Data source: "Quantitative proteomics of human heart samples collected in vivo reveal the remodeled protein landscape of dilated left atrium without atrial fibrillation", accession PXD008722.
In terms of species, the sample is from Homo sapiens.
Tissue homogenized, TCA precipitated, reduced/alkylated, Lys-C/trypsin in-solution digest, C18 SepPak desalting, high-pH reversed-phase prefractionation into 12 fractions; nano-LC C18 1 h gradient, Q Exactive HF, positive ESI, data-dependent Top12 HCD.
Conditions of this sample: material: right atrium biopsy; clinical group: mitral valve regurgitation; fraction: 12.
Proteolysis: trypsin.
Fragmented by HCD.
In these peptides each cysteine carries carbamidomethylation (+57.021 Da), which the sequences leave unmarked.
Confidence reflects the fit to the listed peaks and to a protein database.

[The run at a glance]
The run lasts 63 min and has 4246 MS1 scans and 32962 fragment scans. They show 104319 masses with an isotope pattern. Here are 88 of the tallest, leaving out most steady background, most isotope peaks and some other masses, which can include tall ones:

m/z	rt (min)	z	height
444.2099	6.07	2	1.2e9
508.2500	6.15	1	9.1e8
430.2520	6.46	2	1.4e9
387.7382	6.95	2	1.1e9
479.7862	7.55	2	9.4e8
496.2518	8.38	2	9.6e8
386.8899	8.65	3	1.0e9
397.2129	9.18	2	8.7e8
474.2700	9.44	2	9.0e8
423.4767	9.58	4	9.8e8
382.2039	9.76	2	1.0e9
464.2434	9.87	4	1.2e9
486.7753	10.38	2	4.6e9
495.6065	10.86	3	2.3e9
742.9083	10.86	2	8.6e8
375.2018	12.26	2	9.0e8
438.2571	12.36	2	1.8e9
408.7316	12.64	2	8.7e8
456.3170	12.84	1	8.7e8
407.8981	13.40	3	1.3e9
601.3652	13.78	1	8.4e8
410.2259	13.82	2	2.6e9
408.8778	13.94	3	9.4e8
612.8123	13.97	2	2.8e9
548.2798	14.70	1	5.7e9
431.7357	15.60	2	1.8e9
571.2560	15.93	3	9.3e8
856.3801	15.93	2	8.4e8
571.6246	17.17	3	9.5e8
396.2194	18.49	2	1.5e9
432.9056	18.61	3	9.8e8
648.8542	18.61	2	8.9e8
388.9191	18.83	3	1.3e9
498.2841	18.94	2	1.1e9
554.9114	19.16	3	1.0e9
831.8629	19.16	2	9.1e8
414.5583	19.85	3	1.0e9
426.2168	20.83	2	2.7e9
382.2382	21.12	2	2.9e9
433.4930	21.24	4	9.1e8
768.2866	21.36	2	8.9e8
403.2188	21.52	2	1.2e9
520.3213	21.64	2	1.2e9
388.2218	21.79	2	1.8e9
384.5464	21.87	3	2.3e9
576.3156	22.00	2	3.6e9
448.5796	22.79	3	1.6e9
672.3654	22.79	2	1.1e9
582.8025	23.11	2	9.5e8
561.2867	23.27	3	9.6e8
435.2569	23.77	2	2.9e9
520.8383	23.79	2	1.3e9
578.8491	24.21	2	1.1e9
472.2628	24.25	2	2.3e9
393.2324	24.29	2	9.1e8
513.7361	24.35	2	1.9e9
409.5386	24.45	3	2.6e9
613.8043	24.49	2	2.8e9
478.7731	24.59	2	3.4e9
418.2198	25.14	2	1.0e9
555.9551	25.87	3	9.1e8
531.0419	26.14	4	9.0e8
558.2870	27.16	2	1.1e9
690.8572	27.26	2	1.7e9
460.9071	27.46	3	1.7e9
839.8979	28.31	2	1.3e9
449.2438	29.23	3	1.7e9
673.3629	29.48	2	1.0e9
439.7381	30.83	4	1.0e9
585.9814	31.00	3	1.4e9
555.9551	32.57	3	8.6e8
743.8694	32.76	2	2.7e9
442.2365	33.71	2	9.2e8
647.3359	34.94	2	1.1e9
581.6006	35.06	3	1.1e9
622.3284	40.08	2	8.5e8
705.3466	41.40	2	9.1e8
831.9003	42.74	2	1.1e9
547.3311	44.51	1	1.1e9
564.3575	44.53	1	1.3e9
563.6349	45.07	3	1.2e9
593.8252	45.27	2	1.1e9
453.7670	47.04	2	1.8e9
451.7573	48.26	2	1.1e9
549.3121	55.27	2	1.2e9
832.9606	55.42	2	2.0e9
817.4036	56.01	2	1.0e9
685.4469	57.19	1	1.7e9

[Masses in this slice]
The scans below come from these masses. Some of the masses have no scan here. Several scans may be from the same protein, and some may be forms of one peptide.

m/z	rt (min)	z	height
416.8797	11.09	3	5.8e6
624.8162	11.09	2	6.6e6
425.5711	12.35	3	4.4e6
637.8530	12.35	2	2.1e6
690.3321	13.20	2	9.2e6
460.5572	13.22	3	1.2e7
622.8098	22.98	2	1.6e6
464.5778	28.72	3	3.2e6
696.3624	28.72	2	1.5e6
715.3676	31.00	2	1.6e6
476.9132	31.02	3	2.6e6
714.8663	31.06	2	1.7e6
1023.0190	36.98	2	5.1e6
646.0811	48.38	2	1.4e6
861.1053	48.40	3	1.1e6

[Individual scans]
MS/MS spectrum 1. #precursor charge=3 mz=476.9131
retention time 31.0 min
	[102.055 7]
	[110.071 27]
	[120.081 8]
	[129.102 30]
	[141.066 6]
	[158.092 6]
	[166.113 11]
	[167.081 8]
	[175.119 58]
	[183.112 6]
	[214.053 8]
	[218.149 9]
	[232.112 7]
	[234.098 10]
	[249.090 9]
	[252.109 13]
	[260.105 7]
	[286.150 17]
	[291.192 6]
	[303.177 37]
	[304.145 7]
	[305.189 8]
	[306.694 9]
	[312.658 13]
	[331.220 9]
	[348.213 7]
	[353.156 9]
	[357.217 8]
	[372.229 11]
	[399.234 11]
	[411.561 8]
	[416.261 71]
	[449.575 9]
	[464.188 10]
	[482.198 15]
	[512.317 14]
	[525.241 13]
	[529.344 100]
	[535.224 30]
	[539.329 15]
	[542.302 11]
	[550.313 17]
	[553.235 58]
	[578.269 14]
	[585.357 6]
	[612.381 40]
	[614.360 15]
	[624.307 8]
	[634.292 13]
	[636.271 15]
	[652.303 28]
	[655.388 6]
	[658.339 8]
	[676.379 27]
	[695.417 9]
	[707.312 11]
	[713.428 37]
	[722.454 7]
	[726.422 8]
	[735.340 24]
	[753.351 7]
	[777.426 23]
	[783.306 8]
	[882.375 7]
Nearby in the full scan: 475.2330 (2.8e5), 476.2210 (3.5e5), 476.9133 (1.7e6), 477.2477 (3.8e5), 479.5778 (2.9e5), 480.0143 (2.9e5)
Sequence: GGHTEAVTM(+15.99)LLQR - very high, 99%
Labelled peaks:
	[102.055 7] "Imm-E"
	[110.071 27] "Imm-H"
	[120.081 8] "unassigned"
	[129.102 30] "unassigned"
	[141.066 6] "unassigned"
	[158.092 6] "y1-NH3"
	[166.113 11] "unassigned"
	[167.081 8] "unassigned"
	[175.119 58] "y1"
	[183.112 6] "unassigned"
	[214.053 8] "unassigned"
	[218.149 9] "unassigned"
	[232.112 7] "unassigned"
	[234.098 10] "b3-H2O"
	[249.090 9] "int TM(+15.99)"
	[252.109 13] "b3"
	[260.105 7] "unassigned"
	[286.150 17] "y2-NH3"
	[291.192 6] "unassigned"
	[303.177 37] "y2"
	[304.145 7] "unassigned"
	[305.189 8] "unassigned"
	[306.694 9] "unassigned"
	[312.658 13] "unassigned"
	[331.220 9] "unassigned"
	[348.213 7] "unassigned"
	[353.156 9] "b4"
	[357.217 8] "unassigned"
	[372.229 11] "unassigned"
	[399.234 11] "y3-NH3"
	[411.561 8] "unassigned"
	[416.261 71] "y3"
	[449.575 9] "unassigned"
	[464.188 10] "b5-H2O"
	[482.198 15] "b5"
	[512.317 14] "y4-NH3"
	[525.241 13] "a6"
	[529.344 100] "y4"
	[535.224 30] "b6-H2O"
	[539.329 15] "unassigned"
	[542.302 11] "unassigned"
	[550.313 17] "unassigned"
	[553.235 58] "b6"
	[578.269 14] "unassigned"
	[585.357 6] "unassigned"
	[612.381 40] "y5-CH4SO"
	[614.360 15] "unassigned"
	[624.307 8] "a7"
	[634.292 13] "b7-H2O"
	[636.271 15] "unassigned"
	[652.303 28] "b7"
	[655.388 6] "unassigned"
	[658.339 8] "unassigned"
	[676.379 27] "y5"
	[695.417 9] "unassigned"
	[707.312 11] "unassigned"
	[713.428 37] "y6-CH4SO"
	[722.454 7] "unassigned"
	[726.422 8] "unassigned"
	[735.340 24] "b8-H2O"
	[753.351 7] "b8"
	[777.426 23] "y6"
	[783.306 8] "unassigned"
	[882.375 7] "b9-H2O"

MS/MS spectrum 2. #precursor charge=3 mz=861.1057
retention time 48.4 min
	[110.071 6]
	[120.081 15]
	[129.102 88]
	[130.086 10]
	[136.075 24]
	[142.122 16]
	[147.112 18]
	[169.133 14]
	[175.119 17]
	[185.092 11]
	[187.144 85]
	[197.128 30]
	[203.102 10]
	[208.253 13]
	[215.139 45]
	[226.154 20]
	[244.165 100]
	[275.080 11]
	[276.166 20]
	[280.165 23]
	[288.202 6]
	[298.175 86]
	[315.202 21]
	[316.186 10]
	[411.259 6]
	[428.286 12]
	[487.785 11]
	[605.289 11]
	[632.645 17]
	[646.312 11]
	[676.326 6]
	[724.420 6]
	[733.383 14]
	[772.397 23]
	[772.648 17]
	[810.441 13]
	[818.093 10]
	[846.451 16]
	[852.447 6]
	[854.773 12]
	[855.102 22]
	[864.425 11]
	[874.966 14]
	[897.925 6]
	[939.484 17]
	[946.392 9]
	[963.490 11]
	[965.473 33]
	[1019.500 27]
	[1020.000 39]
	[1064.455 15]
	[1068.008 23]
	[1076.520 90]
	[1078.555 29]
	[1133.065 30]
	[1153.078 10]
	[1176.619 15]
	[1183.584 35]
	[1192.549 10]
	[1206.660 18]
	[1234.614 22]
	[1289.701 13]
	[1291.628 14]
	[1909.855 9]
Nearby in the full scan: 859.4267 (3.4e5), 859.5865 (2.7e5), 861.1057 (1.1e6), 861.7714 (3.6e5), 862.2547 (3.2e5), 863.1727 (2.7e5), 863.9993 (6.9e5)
Sequence: LTTINCEEGDKLKLTCFELAPK via the M+1 peak - very high, 99%
Labelled peaks:
	[110.071 6] "unassigned"
	[120.081 15] "Imm-F"
	[129.102 88] "y1-H2O"
	[130.086 10] "y1-NH3"
	[136.075 24] "unassigned"
	[142.122 16] "unassigned"
	[147.112 18] "y1"
	[169.133 14] "unassigned"
	[175.119 17] "unassigned"
	[185.092 11] "int TT-H2O"
	[187.144 85] "a2"
	[197.128 30] "b2-H2O"
	[203.102 10] "int TT"
	[208.253 13] "unassigned"
	[215.139 45] "b2"
	[226.154 20] "y2-H2O"
	[244.165 100] "y2"
	[275.080 11] "int NC"
	[276.166 20] "unassigned"
	[280.165 23] "unassigned"
	[288.202 6] "unassigned"
	[298.175 86] "b3-H2O"
	[315.202 21] "y3"
	[316.186 10] "b3"
	[411.259 6] "b4-H2O"
	[428.286 12] "y4"
	[487.785 11] "unassigned"
	[605.289 11] "unassigned"
	[632.645 17] "unassigned"
	[646.312 11] "unassigned"
	[676.326 6] "unassigned"
	[724.420 6] "y12++"
	[733.383 14] "unassigned"
	[772.397 23] "unassigned"
	[772.648 17] "unassigned"
	[810.441 13] "y14++"
	[818.093 10] "unassigned"
	[846.451 16] "unassigned"
	[852.447 6] "unassigned"
	[854.773 12] "precursor-H2O+++"
	[855.102 22] "precursor-NH3+++"
	[864.425 11] "y7"
	[874.966 14] "y15++"
	[897.925 6] "unassigned"
	[939.484 17] "y16++"
	[946.392 9] "unassigned"
	[963.490 11] "unassigned"
	[965.473 33] "y8"
	[1019.500 27] "y17++"
	[1020.000 39] "y17++ isotope"
	[1064.455 15] "unassigned"
	[1068.008 23] "b18-H2O++"
	[1076.520 90] "y18++"
	[1078.555 29] "y9"
	[1133.065 30] "y19++"
	[1153.078 10] "unassigned"
	[1176.619 15] "unassigned"
	[1183.584 35] "y20++"
	[1192.549 10] "unassigned"
	[1206.660 18] "y10"
	[1234.614 22] "unassigned"
	[1289.701 13] "unassigned"
	[1291.628 14] "unassigned"
	[1909.855 9] "unassigned"

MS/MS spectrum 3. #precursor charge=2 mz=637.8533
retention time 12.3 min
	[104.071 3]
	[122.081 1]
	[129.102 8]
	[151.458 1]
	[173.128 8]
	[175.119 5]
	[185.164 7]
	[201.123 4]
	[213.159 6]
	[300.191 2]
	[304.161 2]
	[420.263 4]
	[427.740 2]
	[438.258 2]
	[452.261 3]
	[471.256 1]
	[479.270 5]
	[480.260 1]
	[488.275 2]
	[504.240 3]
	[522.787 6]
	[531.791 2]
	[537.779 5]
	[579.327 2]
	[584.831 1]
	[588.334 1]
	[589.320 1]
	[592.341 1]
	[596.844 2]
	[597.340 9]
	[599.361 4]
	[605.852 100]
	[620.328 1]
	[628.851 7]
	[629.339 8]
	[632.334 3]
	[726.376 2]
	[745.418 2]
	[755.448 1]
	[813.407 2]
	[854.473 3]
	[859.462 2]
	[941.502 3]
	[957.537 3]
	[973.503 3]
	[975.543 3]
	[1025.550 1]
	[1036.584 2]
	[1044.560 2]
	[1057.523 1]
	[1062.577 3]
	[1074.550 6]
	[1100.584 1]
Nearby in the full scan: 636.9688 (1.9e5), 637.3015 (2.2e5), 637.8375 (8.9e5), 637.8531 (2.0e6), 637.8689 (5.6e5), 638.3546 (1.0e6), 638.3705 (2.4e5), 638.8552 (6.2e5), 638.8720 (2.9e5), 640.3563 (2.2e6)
Sequence: KAGDRVM(+15.99)VLNR - low, 60%
Labelled peaks:
	[104.071 3] "unassigned"
	[122.081 1] "unassigned"
	[129.102 8] "unassigned"
	[151.458 1] "unassigned"
	[173.128 8] "unassigned"
	[175.119 5] "y1"
	[185.164 7] "unassigned"
	[201.123 4] "unassigned"
	[213.159 6] "unassigned"
	[300.191 2] "unassigned"
	[304.161 2] "unassigned"
	[420.263 4] "y7-CH4SO++"
	[427.740 2] "unassigned"
	[438.258 2] "unassigned"
	[452.261 3] "y7++"
	[471.256 1] "unassigned"
	[479.270 5] "unassigned"
	[480.260 1] "unassigned"
	[488.275 2] "unassigned"
	[504.240 3] "unassigned"
	[522.787 6] "unassigned"
	[531.791 2] "unassigned"
	[537.779 5] "unassigned"
	[579.327 2] "unassigned"
	[584.831 1] "unassigned"
	[588.334 1] "unassigned"
	[589.320 1] "unassigned"
	[592.341 1] "unassigned"
	[596.844 2] "unassigned"
	[597.340 9] "unassigned"
	[599.361 4] "unassigned"
	[605.852 100] "precursor-CH4SO++"
	[620.328 1] "unassigned"
	[628.851 7] "precursor-H2O++"
	[629.339 8] "precursor-NH3++"
	[632.334 3] "unassigned"
	[726.376 2] "unassigned"
	[745.418 2] "unassigned"
	[755.448 1] "unassigned"
	[813.407 2] "unassigned"
	[854.473 3] "unassigned"
	[859.462 2] "unassigned"
	[941.502 3] "unassigned"
	[957.537 3] "unassigned"
	[973.503 3] "unassigned"
	[975.543 3] "unassigned"
	[1025.550 1] "unassigned"
	[1036.584 2] "b10-CH4SO"
	[1044.560 2] "unassigned"
	[1057.523 1] "unassigned"
	[1062.577 3] "unassigned"
	[1074.550 6] "unassigned"
	[1100.584 1] "b10"

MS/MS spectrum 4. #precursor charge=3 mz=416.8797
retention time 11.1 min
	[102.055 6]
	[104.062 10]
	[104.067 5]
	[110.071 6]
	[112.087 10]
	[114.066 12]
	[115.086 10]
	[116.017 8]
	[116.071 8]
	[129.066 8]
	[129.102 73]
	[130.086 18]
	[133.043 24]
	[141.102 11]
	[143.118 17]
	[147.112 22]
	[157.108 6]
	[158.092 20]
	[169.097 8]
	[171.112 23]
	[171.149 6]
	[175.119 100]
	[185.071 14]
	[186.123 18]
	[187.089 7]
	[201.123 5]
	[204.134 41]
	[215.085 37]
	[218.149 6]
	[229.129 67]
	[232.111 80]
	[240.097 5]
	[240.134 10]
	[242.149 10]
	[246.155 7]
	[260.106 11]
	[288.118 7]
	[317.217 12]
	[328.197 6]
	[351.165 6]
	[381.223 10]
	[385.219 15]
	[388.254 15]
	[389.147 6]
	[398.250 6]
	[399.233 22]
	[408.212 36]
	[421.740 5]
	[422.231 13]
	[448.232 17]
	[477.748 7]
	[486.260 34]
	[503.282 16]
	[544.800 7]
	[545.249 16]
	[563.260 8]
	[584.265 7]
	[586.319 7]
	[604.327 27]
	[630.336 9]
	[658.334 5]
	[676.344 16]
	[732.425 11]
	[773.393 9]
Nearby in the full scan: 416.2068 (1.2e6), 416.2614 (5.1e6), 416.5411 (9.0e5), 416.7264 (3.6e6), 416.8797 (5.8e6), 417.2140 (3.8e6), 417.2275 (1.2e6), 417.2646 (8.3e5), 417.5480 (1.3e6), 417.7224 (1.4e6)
Sequence: CVEQKTDALGK - very high, 99%
Labelled peaks:
	[102.055 6] "Imm-E"
	[104.062 10] "unassigned"
	[104.067 5] "unassigned"
	[110.071 6] "unassigned"
	[112.087 10] "unassigned"
	[114.066 12] "unassigned"
	[115.086 10] "unassigned"
	[116.017 8] "unassigned"
	[116.071 8] "unassigned"
	[129.066 8] "unassigned"
	[129.102 73] "y1-H2O"
	[130.086 18] "y1-NH3"
	[133.043 24] "a1"
	[141.102 11] "unassigned"
	[143.118 17] "unassigned"
	[147.112 22] "y1"
	[157.108 6] "unassigned"
	[158.092 20] "unassigned"
	[169.097 8] "unassigned"
	[171.112 23] "unassigned"
	[171.149 6] "unassigned"
	[175.119 100] "unassigned"
	[185.071 14] "unassigned"
	[186.123 18] "y2-H2O"
	[187.089 7] "unassigned"
	[201.123 5] "unassigned"
	[204.134 41] "y2"
	[215.085 37] "unassigned"
	[218.149 6] "unassigned"
	[229.129 67] "unassigned"
	[232.111 80] "a2"
	[240.097 5] "unassigned"
	[240.134 10] "unassigned"
	[242.149 10] "int ALG"
	[246.155 7] "unassigned"
	[260.106 11] "b2"
	[288.118 7] "int TDA"
	[317.217 12] "y3"
	[328.197 6] "unassigned"
	[351.165 6] "unassigned"
	[381.223 10] "unassigned"
	[385.219 15] "unassigned"
	[388.254 15] "y4"
	[389.147 6] "b3"
	[398.250 6] "unassigned"
	[399.233 22] "unassigned"
	[408.212 36] "unassigned"
	[421.740 5] "y8-H2O++"
	[422.231 13] "y8-NH3++"
	[448.232 17] "unassigned"
	[477.748 7] "unassigned"
	[486.260 34] "y5-NH3"
	[503.282 16] "y5"
	[544.800 7] "y10++"
	[545.249 16] "unassigned"
	[563.260 8] "unassigned"
	[584.265 7] "unassigned"
	[586.319 7] "y6-H2O"
	[604.327 27] "y6"
	[630.336 9] "unassigned"
	[658.334 5] "unassigned"
	[676.344 16] "unassigned"
	[732.425 11] "y7"
	[773.393 9] "unassigned"

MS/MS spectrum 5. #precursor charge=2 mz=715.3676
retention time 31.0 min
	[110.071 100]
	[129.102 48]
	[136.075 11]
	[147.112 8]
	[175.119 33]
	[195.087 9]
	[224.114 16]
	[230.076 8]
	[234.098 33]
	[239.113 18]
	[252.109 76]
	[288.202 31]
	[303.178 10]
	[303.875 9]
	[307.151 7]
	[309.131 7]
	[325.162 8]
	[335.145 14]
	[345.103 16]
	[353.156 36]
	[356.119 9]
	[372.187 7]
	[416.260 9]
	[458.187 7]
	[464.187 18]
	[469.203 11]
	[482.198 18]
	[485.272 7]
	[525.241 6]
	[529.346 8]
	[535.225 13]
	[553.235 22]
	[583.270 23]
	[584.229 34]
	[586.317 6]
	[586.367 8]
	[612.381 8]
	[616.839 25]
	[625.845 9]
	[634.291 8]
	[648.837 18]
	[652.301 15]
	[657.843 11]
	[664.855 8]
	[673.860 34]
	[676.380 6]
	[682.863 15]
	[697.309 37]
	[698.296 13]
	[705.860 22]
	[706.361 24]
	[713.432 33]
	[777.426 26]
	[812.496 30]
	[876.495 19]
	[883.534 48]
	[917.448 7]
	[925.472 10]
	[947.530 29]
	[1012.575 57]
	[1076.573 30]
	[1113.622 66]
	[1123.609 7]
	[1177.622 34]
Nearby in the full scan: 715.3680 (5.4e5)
Sequence: GGHTEAVTM(+15.99)LLQR via the M+1 peak - very high, 99%
Labelled peaks:
	[110.071 100] "Imm-H"
	[129.102 48] "unassigned"
	[136.075 11] "unassigned"
	[147.112 8] "unassigned"
	[175.119 33] "y1"
	[195.087 9] "int GH"
	[224.114 16] "a3"
	[230.076 8] "unassigned"
	[234.098 33] "b3-H2O"
	[239.113 18] "int HT"
	[252.109 76] "b3"
	[288.202 31] "unassigned"
	[303.178 10] "y2"
	[303.875 9] "unassigned"
	[307.151 7] "unassigned"
	[309.131 7] "unassigned"
	[325.162 8] "a4"
	[335.145 14] "b4-H2O"
	[345.103 16] "unassigned"
	[353.156 36] "b4"
	[356.119 9] "unassigned"
	[372.187 7] "unassigned"
	[416.260 9] "y3"
	[458.187 7] "unassigned"
	[464.187 18] "b5-H2O"
	[469.203 11] "unassigned"
	[482.198 18] "b5"
	[485.272 7] "unassigned"
	[525.241 6] "a6"
	[529.346 8] "y4"
	[535.225 13] "b6-H2O"
	[553.235 22] "b6"
	[583.270 23] "unassigned"
	[584.229 34] "unassigned"
	[586.317 6] "unassigned"
	[586.367 8] "unassigned"
	[612.381 8] "y5-CH4SO"
	[616.839 25] "unassigned"
	[625.845 9] "y11-CH4SO++"
	[634.291 8] "b7-H2O"
	[648.837 18] "y11-H2O++"
	[652.301 15] "b7"
	[657.843 11] "y11++"
	[664.855 8] "unassigned"
	[673.860 34] "unassigned"
	[676.380 6] "y5"
	[682.863 15] "precursor-CH4SO++"
	[697.309 37] "unassigned"
	[698.296 13] "unassigned"
	[705.860 22] "precursor-H2O++"
	[706.361 24] "precursor-H2O++ isotope"
	[713.432 33] "y6-CH4SO"
	[777.426 26] "y6"
	[812.496 30] "y7-CH4SO"
	[876.495 19] "y7"
	[883.534 48] "y8-CH4SO"
	[917.448 7] "unassigned"
	[925.472 10] "unassigned"
	[947.530 29] "y8"
	[1012.575 57] "y9-CH4SO"
	[1076.573 30] "y9"
	[1113.622 66] "y10-CH4SO"
	[1123.609 7] "unassigned"
	[1177.622 34] "y10"

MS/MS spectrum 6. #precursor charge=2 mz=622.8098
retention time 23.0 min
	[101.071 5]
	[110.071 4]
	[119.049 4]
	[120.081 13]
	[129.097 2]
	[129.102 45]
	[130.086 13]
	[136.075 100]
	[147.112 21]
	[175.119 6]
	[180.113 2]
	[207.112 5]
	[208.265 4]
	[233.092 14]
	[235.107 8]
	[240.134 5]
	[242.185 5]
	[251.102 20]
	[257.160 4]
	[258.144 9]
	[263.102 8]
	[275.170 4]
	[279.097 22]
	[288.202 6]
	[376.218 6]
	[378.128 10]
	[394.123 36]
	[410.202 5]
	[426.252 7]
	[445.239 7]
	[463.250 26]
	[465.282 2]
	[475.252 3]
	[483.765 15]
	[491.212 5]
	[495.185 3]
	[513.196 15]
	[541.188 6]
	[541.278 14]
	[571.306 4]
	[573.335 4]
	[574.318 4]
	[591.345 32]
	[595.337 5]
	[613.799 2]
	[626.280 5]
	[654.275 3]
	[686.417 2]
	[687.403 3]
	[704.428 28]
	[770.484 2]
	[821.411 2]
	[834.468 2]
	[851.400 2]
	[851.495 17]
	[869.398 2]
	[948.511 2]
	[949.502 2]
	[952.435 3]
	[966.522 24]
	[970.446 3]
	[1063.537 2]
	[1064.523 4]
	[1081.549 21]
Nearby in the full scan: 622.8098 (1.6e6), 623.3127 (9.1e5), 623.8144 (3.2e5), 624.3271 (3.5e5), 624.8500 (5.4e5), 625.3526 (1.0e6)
Sequence: YDDFLKSTQK - very high, 99%
Labelled peaks:
	[101.071 5] "Imm-Q"
	[110.071 4] "unassigned"
	[119.049 4] "unassigned"
	[120.081 13] "Imm-F"
	[129.097 2] "unassigned"
	[129.102 45] "y1-H2O"
	[130.086 13] "y1-NH3"
	[136.075 100] "Imm-Y"
	[147.112 21] "y1"
	[175.119 6] "unassigned"
	[180.113 2] "unassigned"
	[207.112 5] "unassigned"
	[208.265 4] "unassigned"
	[233.092 14] "unassigned"
	[235.107 8] "int DF-CO"
	[240.134 5] "unassigned"
	[242.185 5] "int LK"
	[251.102 20] "a2"
	[257.160 4] "y2-H2O"
	[258.144 9] "y2-NH3"
	[263.102 8] "int DF"
	[275.170 4] "y2"
	[279.097 22] "b2"
	[288.202 6] "unassigned"
	[376.218 6] "y3"
	[378.128 10] "int DDF"
	[394.123 36] "b3"
	[410.202 5] "unassigned"
	[426.252 7] "y7++"
	[445.239 7] "y4-H2O"
	[463.250 26] "y4"
	[465.282 2] "unassigned"
	[475.252 3] "y8-NH3++"
	[483.765 15] "y8++"
	[491.212 5] "int DDFL"
	[495.185 3] "unassigned"
	[513.196 15] "a4"
	[541.188 6] "b4"
	[541.278 14] "y9++"
	[571.306 4] "unassigned"
	[573.335 4] "y5-H2O"
	[574.318 4] "y5-NH3"
	[591.345 32] "y5"
	[595.337 5] "unassigned"
	[613.799 2] "precursor-H2O++"
	[626.280 5] "a5"
	[654.275 3] "b5"
	[686.417 2] "y6-H2O"
	[687.403 3] "y6-NH3"
	[704.428 28] "y6"
	[770.484 2] "unassigned"
	[821.411 2] "unassigned"
	[834.468 2] "y7-NH3"
	[851.400 2] "unassigned"
	[851.495 17] "y7"
	[869.398 2] "b7"
	[948.511 2] "y8-H2O"
	[949.502 2] "y8-NH3"
	[952.435 3] "b8-H2O"
	[966.522 24] "y8"
	[970.446 3] "b8"
	[1063.537 2] "y9-H2O"
	[1064.523 4] "y9-NH3"
	[1081.549 21] "y9"

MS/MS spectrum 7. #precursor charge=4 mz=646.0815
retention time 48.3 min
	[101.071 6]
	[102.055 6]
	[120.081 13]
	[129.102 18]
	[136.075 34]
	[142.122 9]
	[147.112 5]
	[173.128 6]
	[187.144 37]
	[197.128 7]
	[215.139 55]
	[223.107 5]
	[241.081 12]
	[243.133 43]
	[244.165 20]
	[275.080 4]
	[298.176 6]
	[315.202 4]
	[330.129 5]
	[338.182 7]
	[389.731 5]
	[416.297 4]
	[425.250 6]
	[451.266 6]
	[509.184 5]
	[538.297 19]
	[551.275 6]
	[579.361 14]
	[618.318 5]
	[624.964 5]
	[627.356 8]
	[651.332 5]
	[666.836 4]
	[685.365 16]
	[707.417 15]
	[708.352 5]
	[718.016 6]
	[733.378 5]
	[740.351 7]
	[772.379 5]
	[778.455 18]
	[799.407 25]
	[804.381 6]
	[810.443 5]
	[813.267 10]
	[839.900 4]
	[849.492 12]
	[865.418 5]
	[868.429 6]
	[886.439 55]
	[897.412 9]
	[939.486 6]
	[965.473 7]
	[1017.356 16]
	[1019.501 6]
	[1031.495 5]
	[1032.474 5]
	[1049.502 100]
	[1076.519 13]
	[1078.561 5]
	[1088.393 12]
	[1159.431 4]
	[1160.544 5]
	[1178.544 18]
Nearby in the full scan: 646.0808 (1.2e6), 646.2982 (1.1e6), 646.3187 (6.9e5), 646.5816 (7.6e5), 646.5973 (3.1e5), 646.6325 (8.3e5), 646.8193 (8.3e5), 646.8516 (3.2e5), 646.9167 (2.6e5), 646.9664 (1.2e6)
Sequence: LTTINCEEGDKLKLTCFELAPK via the M+1 peak - high, 90%
Labelled peaks:
	[101.071 6] "unassigned"
	[102.055 6] "Imm-E"
	[120.081 13] "Imm-F"
	[129.102 18] "y1-H2O"
	[136.075 34] "unassigned"
	[142.122 9] "unassigned"
	[147.112 5] "y1"
	[173.128 6] "unassigned"
	[187.144 37] "a2"
	[197.128 7] "b2-H2O"
	[215.139 55] "b2"
	[223.107 5] "unassigned"
	[241.081 12] "unassigned"
	[243.133 43] "unassigned"
	[244.165 20] "y2"
	[275.080 4] "unassigned"
	[298.176 6] "b3-H2O"
	[315.202 4] "y3"
	[330.129 5] "unassigned"
	[338.182 7] "unassigned"
	[389.731 5] "unassigned"
	[416.297 4] "unassigned"
	[425.250 6] "unassigned"
	[451.266 6] "unassigned"
	[509.184 5] "unassigned"
	[538.297 19] "unassigned"
	[551.275 6] "unassigned"
	[579.361 14] "unassigned"
	[618.318 5] "unassigned"
	[624.964 5] "unassigned"
	[627.356 8] "unassigned"
	[651.332 5] "unassigned"
	[666.836 4] "unassigned"
	[685.365 16] "unassigned"
	[707.417 15] "unassigned"
	[708.352 5] "unassigned"
	[718.016 6] "y18+++"
	[733.378 5] "unassigned"
	[740.351 7] "unassigned"
	[772.379 5] "unassigned"
	[778.455 18] "unassigned"
	[799.407 25] "b14-H2O++"
	[804.381 6] "unassigned"
	[810.443 5] "y14++"
	[813.267 10] "unassigned"
	[839.900 4] "unassigned"
	[849.492 12] "unassigned"
	[865.418 5] "unassigned"
	[868.429 6] "unassigned"
	[886.439 55] "unassigned"
	[897.412 9] "unassigned"
	[939.486 6] "y16++"
	[965.473 7] "y8"
	[1017.356 16] "unassigned"
	[1019.501 6] "y17++"
	[1031.495 5] "unassigned"
	[1032.474 5] "unassigned"
	[1049.502 100] "unassigned"
	[1076.519 13] "y18++"
	[1078.561 5] "y9"
	[1088.393 12] "unassigned"
	[1159.431 4] "unassigned"
	[1160.544 5] "unassigned"
	[1178.544 18] "unassigned"

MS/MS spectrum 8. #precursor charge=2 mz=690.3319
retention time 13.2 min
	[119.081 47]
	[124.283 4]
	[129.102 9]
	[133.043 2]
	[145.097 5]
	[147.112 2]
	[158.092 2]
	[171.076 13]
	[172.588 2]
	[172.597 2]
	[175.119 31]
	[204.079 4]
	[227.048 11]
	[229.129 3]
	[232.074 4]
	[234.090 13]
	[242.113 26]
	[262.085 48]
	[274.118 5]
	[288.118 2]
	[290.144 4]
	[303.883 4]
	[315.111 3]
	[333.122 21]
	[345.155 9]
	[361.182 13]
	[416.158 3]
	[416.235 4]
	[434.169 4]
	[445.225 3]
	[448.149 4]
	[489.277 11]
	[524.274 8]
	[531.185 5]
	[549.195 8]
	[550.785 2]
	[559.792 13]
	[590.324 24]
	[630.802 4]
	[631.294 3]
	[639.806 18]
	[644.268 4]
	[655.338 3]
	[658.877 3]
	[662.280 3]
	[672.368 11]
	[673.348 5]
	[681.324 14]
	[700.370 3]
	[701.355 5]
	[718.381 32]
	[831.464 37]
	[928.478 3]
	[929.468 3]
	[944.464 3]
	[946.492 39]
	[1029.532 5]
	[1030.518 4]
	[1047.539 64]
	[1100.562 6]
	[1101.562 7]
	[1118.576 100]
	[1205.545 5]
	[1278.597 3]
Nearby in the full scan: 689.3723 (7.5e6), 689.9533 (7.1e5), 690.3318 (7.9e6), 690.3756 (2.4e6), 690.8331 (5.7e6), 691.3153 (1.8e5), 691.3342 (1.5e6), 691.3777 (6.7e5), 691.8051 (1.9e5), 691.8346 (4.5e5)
Sequence: TCATDLQTKADR - very high, 99%
Labelled peaks:
	[119.081 47] "unassigned"
	[124.283 4] "unassigned"
	[129.102 9] "unassigned"
	[133.043 2] "Imm-C(cam)"
	[145.097 5] "unassigned"
	[147.112 2] "unassigned"
	[158.092 2] "y1-NH3"
	[171.076 13] "unassigned"
	[172.588 2] "unassigned"
	[172.597 2] "unassigned"
	[175.119 31] "y1"
	[204.079 4] "int CA-CO"
	[227.048 11] "unassigned"
	[229.129 3] "unassigned"
	[232.074 4] "int CA"
	[234.090 13] "a2"
	[242.113 26] "unassigned"
	[262.085 48] "b2"
	[274.118 5] "unassigned"
	[288.118 2] "int ATD"
	[290.144 4] "y2"
	[303.883 4] "unassigned"
	[315.111 3] "b3-H2O"
	[333.122 21] "b3"
	[345.155 9] "unassigned"
	[361.182 13] "y3"
	[416.158 3] "b4-H2O"
	[416.235 4] "y7++"
	[434.169 4] "b4"
	[445.225 3] "unassigned"
	[448.149 4] "int CATD"
	[489.277 11] "y4"
	[524.274 8] "y9++"
	[531.185 5] "b5-H2O"
	[549.195 8] "b5"
	[550.785 2] "y10-H2O++"
	[559.792 13] "y10++"
	[590.324 24] "y5"
	[630.802 4] "y11-H2O++"
	[631.294 3] "y11-NH3++"
	[639.806 18] "y11++"
	[644.268 4] "b6-H2O"
	[655.338 3] "unassigned"
	[658.877 3] "unassigned"
	[662.280 3] "b6"
	[672.368 11] "unassigned"
	[673.348 5] "unassigned"
	[681.324 14] "precursor-H2O++"
	[700.370 3] "y6-H2O"
	[701.355 5] "y6-NH3"
	[718.381 32] "y6"
	[831.464 37] "y7"
	[928.478 3] "y8-H2O"
	[929.468 3] "y8-NH3"
	[944.464 3] "unassigned"
	[946.492 39] "y8"
	[1029.532 5] "y9-H2O"
	[1030.518 4] "y9-NH3"
	[1047.539 64] "y9"
	[1100.562 6] "y10-H2O"
	[1101.562 7] "y10-H2O isotope"
	[1118.576 100] "y10"
	[1205.545 5] "b11"
	[1278.597 3] "y11"

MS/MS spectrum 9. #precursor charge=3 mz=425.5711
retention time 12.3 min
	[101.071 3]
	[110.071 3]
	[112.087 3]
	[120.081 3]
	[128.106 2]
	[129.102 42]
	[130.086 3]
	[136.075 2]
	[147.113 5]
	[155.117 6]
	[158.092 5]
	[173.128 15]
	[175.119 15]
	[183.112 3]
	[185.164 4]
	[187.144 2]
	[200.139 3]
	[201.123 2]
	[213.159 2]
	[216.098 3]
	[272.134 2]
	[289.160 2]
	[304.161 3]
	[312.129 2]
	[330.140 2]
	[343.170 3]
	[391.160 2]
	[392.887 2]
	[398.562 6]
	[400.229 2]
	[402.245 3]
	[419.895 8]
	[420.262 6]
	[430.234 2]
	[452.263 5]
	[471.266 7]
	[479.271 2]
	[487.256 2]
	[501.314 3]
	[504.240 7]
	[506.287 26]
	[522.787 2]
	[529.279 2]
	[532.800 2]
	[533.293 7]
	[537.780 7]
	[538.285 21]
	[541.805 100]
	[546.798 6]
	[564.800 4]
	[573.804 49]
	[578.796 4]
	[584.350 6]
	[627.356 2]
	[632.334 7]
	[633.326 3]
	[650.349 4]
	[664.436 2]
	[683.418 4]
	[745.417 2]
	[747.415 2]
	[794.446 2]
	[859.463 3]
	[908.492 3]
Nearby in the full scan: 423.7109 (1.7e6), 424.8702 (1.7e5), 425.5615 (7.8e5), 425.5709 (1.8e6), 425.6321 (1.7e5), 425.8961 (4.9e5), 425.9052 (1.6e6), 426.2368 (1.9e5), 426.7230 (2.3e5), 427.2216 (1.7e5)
Sequence: KAGDRVM(+15.99)VLNR - very high, 99%
Labelled peaks:
	[101.071 3] "unassigned"
	[110.071 3] "unassigned"
	[112.087 3] "Imm-R-NH3"
	[120.081 3] "b3-H2O++"
	[128.106 2] "unassigned"
	[129.102 42] "unassigned"
	[130.086 3] "unassigned"
	[136.075 2] "unassigned"
	[147.113 5] "unassigned"
	[155.117 6] "unassigned"
	[158.092 5] "y1-NH3"
	[173.128 15] "unassigned"
	[175.119 15] "y1"
	[183.112 3] "b2-NH3"
	[185.164 4] "unassigned"
	[187.144 2] "unassigned"
	[200.139 3] "b2"
	[201.123 2] "unassigned"
	[213.159 2] "unassigned"
	[216.098 3] "unassigned"
	[272.134 2] "y2-NH3"
	[289.160 2] "y2"
	[304.161 3] "unassigned"
	[312.129 2] "unassigned"
	[330.140 2] "unassigned"
	[343.170 3] "unassigned"
	[391.160 2] "unassigned"
	[392.887 2] "unassigned"
	[398.562 6] "unassigned"
	[400.229 2] "unassigned"
	[402.245 3] "y3"
	[419.895 8] "precursor-NH3+++"
	[420.262 6] "y7-CH4SO++"
	[430.234 2] "unassigned"
	[452.263 5] "y7++"
	[471.266 7] "unassigned"
	[479.271 2] "unassigned"
	[487.256 2] "unassigned"
	[501.314 3] "y4"
	[504.240 7] "unassigned"
	[506.287 26] "y9-CH4SO++"
	[522.787 2] "unassigned"
	[529.279 2] "y9-H2O++"
	[532.800 2] "unassigned"
	[533.293 7] "unassigned"
	[537.780 7] "unassigned"
	[538.285 21] "y9++"
	[541.805 100] "y10-CH4SO++"
	[546.798 6] "unassigned"
	[564.800 4] "y10-H2O++"
	[573.804 49] "y10++"
	[578.796 4] "unassigned"
	[584.350 6] "y5-CH4SO"
	[627.356 2] "b6"
	[632.334 7] "unassigned"
	[633.326 3] "unassigned"
	[650.349 4] "unassigned"
	[664.436 2] "unassigned"
	[683.418 4] "y6-CH4SO"
	[745.417 2] "unassigned"
	[747.415 2] "y6"
	[794.446 2] "unassigned"
	[859.463 3] "unassigned"
	[908.492 3] "unassigned"

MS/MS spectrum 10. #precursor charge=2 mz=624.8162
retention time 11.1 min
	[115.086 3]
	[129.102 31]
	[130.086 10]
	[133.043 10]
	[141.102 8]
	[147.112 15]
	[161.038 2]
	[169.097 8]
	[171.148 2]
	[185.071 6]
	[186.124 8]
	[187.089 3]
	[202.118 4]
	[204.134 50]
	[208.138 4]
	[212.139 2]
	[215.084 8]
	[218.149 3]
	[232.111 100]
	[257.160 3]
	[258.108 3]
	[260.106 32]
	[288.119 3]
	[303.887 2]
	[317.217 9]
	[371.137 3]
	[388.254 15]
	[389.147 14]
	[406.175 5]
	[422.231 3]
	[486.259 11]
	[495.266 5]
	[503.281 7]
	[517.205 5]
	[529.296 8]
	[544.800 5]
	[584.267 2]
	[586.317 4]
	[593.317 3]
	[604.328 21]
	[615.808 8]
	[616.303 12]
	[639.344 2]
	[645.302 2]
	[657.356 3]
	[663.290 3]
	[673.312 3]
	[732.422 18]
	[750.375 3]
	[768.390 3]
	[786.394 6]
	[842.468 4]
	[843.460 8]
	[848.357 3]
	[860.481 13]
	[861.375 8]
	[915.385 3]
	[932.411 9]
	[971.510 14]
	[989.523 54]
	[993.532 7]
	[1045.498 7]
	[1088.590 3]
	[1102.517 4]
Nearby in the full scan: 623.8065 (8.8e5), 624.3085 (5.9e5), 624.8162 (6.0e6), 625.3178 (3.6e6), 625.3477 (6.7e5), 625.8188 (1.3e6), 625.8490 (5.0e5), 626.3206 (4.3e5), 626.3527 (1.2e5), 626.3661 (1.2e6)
The same neutral mass as scan 4, in a different charge state and at about the same time. Recurring here: scan 4's y1, y2, y3, y4, y5, y6, y7 and y10++.
Sequence: CVEQKTDALGK - very high, 99%
Labelled peaks:
	[115.086 3] "unassigned"
	[129.102 31] "y1-H2O"
	[130.086 10] "y1-NH3"
	[133.043 10] "a1"
	[141.102 8] "unassigned"
	[147.112 15] "y1"
	[161.038 2] "unassigned"
	[169.097 8] "unassigned"
	[171.148 2] "unassigned"
	[185.071 6] "unassigned"
	[186.124 8] "y2-H2O"
	[187.089 3] "unassigned"
	[202.118 4] "unassigned"
	[204.134 50] "y2"
	[208.138 4] "unassigned"
	[212.139 2] "unassigned"
	[215.084 8] "unassigned"
	[218.149 3] "unassigned"
	[232.111 100] "a2"
	[257.160 3] "int QK"
	[258.108 3] "int EQ"
	[260.106 32] "b2"
	[288.119 3] "int TDA"
	[303.887 2] "unassigned"
	[317.217 9] "y3"
	[371.137 3] "b3-H2O"
	[388.254 15] "y4"
	[389.147 14] "b3"
	[406.175 5] "unassigned"
	[422.231 3] "y8-NH3++"
	[486.259 11] "y5-NH3"
	[495.266 5] "y9++"
	[503.281 7] "y5"
	[517.205 5] "b4"
	[529.296 8] "unassigned"
	[544.800 5] "y10++"
	[584.267 2] "unassigned"
	[586.317 4] "y6-H2O"
	[593.317 3] "unassigned"
	[604.328 21] "y6"
	[615.808 8] "precursor-H2O++"
	[616.303 12] "precursor-NH3++"
	[639.344 2] "unassigned"
	[645.302 2] "b5"
	[657.356 3] "unassigned"
	[663.290 3] "unassigned"
	[673.312 3] "unassigned"
	[732.422 18] "y7"
	[750.375 3] "unassigned"
	[768.390 3] "unassigned"
	[786.394 6] "unassigned"
	[842.468 4] "y8-H2O"
	[843.460 8] "y8-NH3"
	[848.357 3] "unassigned"
	[860.481 13] "y8"
	[861.375 8] "b7"
	[915.385 3] "b8-NH3"
	[932.411 9] "b8"
	[971.510 14] "y9-H2O"
	[989.523 54] "y9"
	[993.532 7] "unassigned"
	[1045.498 7] "b9"
	[1088.590 3] "y10"
	[1102.517 4] "b10"

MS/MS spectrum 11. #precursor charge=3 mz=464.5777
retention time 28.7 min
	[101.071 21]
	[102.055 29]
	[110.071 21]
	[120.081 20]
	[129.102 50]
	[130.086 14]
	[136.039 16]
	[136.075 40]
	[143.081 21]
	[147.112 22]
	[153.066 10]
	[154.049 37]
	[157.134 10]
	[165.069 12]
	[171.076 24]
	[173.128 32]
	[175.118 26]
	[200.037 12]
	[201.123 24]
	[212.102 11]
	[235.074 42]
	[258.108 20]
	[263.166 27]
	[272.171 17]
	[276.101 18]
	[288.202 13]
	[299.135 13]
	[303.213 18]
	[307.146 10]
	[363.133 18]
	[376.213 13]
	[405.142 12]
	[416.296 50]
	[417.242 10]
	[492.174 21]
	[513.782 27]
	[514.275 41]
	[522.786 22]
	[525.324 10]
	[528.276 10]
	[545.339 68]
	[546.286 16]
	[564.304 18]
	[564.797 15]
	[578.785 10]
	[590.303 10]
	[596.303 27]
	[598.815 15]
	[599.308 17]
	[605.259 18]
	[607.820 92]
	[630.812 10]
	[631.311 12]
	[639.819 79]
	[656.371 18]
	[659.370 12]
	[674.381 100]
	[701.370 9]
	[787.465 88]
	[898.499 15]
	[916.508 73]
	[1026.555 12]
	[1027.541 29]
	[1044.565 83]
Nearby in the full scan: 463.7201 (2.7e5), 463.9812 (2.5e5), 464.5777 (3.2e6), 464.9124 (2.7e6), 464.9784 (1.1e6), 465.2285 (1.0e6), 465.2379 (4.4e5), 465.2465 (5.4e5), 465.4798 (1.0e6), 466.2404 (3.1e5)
Sequence: ISM(+15.99)QELEELRK - very high, 99%
Labelled peaks:
	[101.071 21] "Imm-Q"
	[102.055 29] "Imm-E"
	[110.071 21] "unassigned"
	[120.081 20] "unassigned"
	[129.102 50] "y1-H2O"
	[130.086 14] "y1-NH3"
	[136.039 16] "unassigned"
	[136.075 40] "unassigned"
	[143.081 21] "unassigned"
	[147.112 22] "y1"
	[153.066 10] "unassigned"
	[154.049 37] "unassigned"
	[157.134 10] "unassigned"
	[165.069 12] "unassigned"
	[171.076 24] "unassigned"
	[173.128 32] "a2"
	[175.118 26] "unassigned"
	[200.037 12] "unassigned"
	[201.123 24] "b2"
	[212.102 11] "unassigned"
	[235.074 42] "int SM(+15.99)"
	[258.108 20] "int QE"
	[263.166 27] "unassigned"
	[272.171 17] "unassigned"
	[276.101 18] "int M(+15.99)Q"
	[288.202 13] "unassigned"
	[299.135 13] "unassigned"
	[303.213 18] "y2"
	[307.146 10] "unassigned"
	[363.133 18] "int SM(+15.99)Q"
	[376.213 13] "unassigned"
	[405.142 12] "int M(+15.99)QE"
	[416.296 50] "y3"
	[417.242 10] "unassigned"
	[492.174 21] "int SM(+15.99)QE"
	[513.782 27] "y8-H2O++"
	[514.275 41] "y8-NH3++"
	[522.786 22] "y8++"
	[525.324 10] "unassigned"
	[528.276 10] "int EELR"
	[545.339 68] "y4"
	[546.286 16] "unassigned"
	[564.304 18] "y9-CH4SO++"
	[564.797 15] "unassigned"
	[578.785 10] "unassigned"
	[590.303 10] "unassigned"
	[596.303 27] "y9++"
	[598.815 15] "unassigned"
	[599.308 17] "unassigned"
	[605.259 18] "b5"
	[607.820 92] "y10-CH4SO++"
	[630.812 10] "y10-H2O++"
	[631.311 12] "y10-NH3++"
	[639.819 79] "y10++"
	[656.371 18] "y5-H2O"
	[659.370 12] "unassigned"
	[674.381 100] "y5"
	[701.370 9] "unassigned"
	[787.465 88] "y6"
	[898.499 15] "y7-H2O"
	[916.508 73] "y7"
	[1026.555 12] "y8-H2O"
	[1027.541 29] "y8-NH3"
	[1044.565 83] "y8"

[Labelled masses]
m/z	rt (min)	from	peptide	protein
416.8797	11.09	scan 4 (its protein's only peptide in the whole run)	CVEQKTDALGK	ATPAF1 (rests on one peptide)
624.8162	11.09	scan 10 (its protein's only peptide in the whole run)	CVEQKTDALGK	ATPAF1 (rests on one peptide)
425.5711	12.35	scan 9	KAGDRVM(+15.99)VLNR	VAT1
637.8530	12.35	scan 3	KAGDRVM(+15.99)VLNR (uncertain)	VAT1, if the peptide is right
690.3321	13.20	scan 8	TCATDLQTKADR	BPNT1
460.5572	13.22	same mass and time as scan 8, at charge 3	TCATDLQTKADR	BPNT1
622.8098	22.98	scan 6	YDDFLKSTQK	ARHGAP1
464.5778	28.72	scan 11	ISM(+15.99)QELEELRK	TUBGCP2
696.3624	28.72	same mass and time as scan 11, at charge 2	ISM(+15.99)QELEELRK	TUBGCP2
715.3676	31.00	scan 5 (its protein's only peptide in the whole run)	GGHTEAVTM(+15.99)LLQR via the M+1 peak	ASPG (rests on one peptide)
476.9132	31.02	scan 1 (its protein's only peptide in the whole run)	GGHTEAVTM(+15.99)LLQR	ASPG (rests on one peptide)
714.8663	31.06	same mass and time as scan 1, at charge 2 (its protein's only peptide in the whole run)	GGHTEAVTM(+15.99)LLQR	ASPG (rests on one peptide)
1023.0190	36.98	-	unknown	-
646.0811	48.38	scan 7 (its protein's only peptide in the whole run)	LTTINCEEGDKLKLTCFELAPK via the M+1 peak	IFI16 (rests on one peptide)
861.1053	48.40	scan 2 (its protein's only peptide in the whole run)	LTTINCEEGDKLKLTCFELAPK via the M+1 peak	IFI16 (rests on one peptide)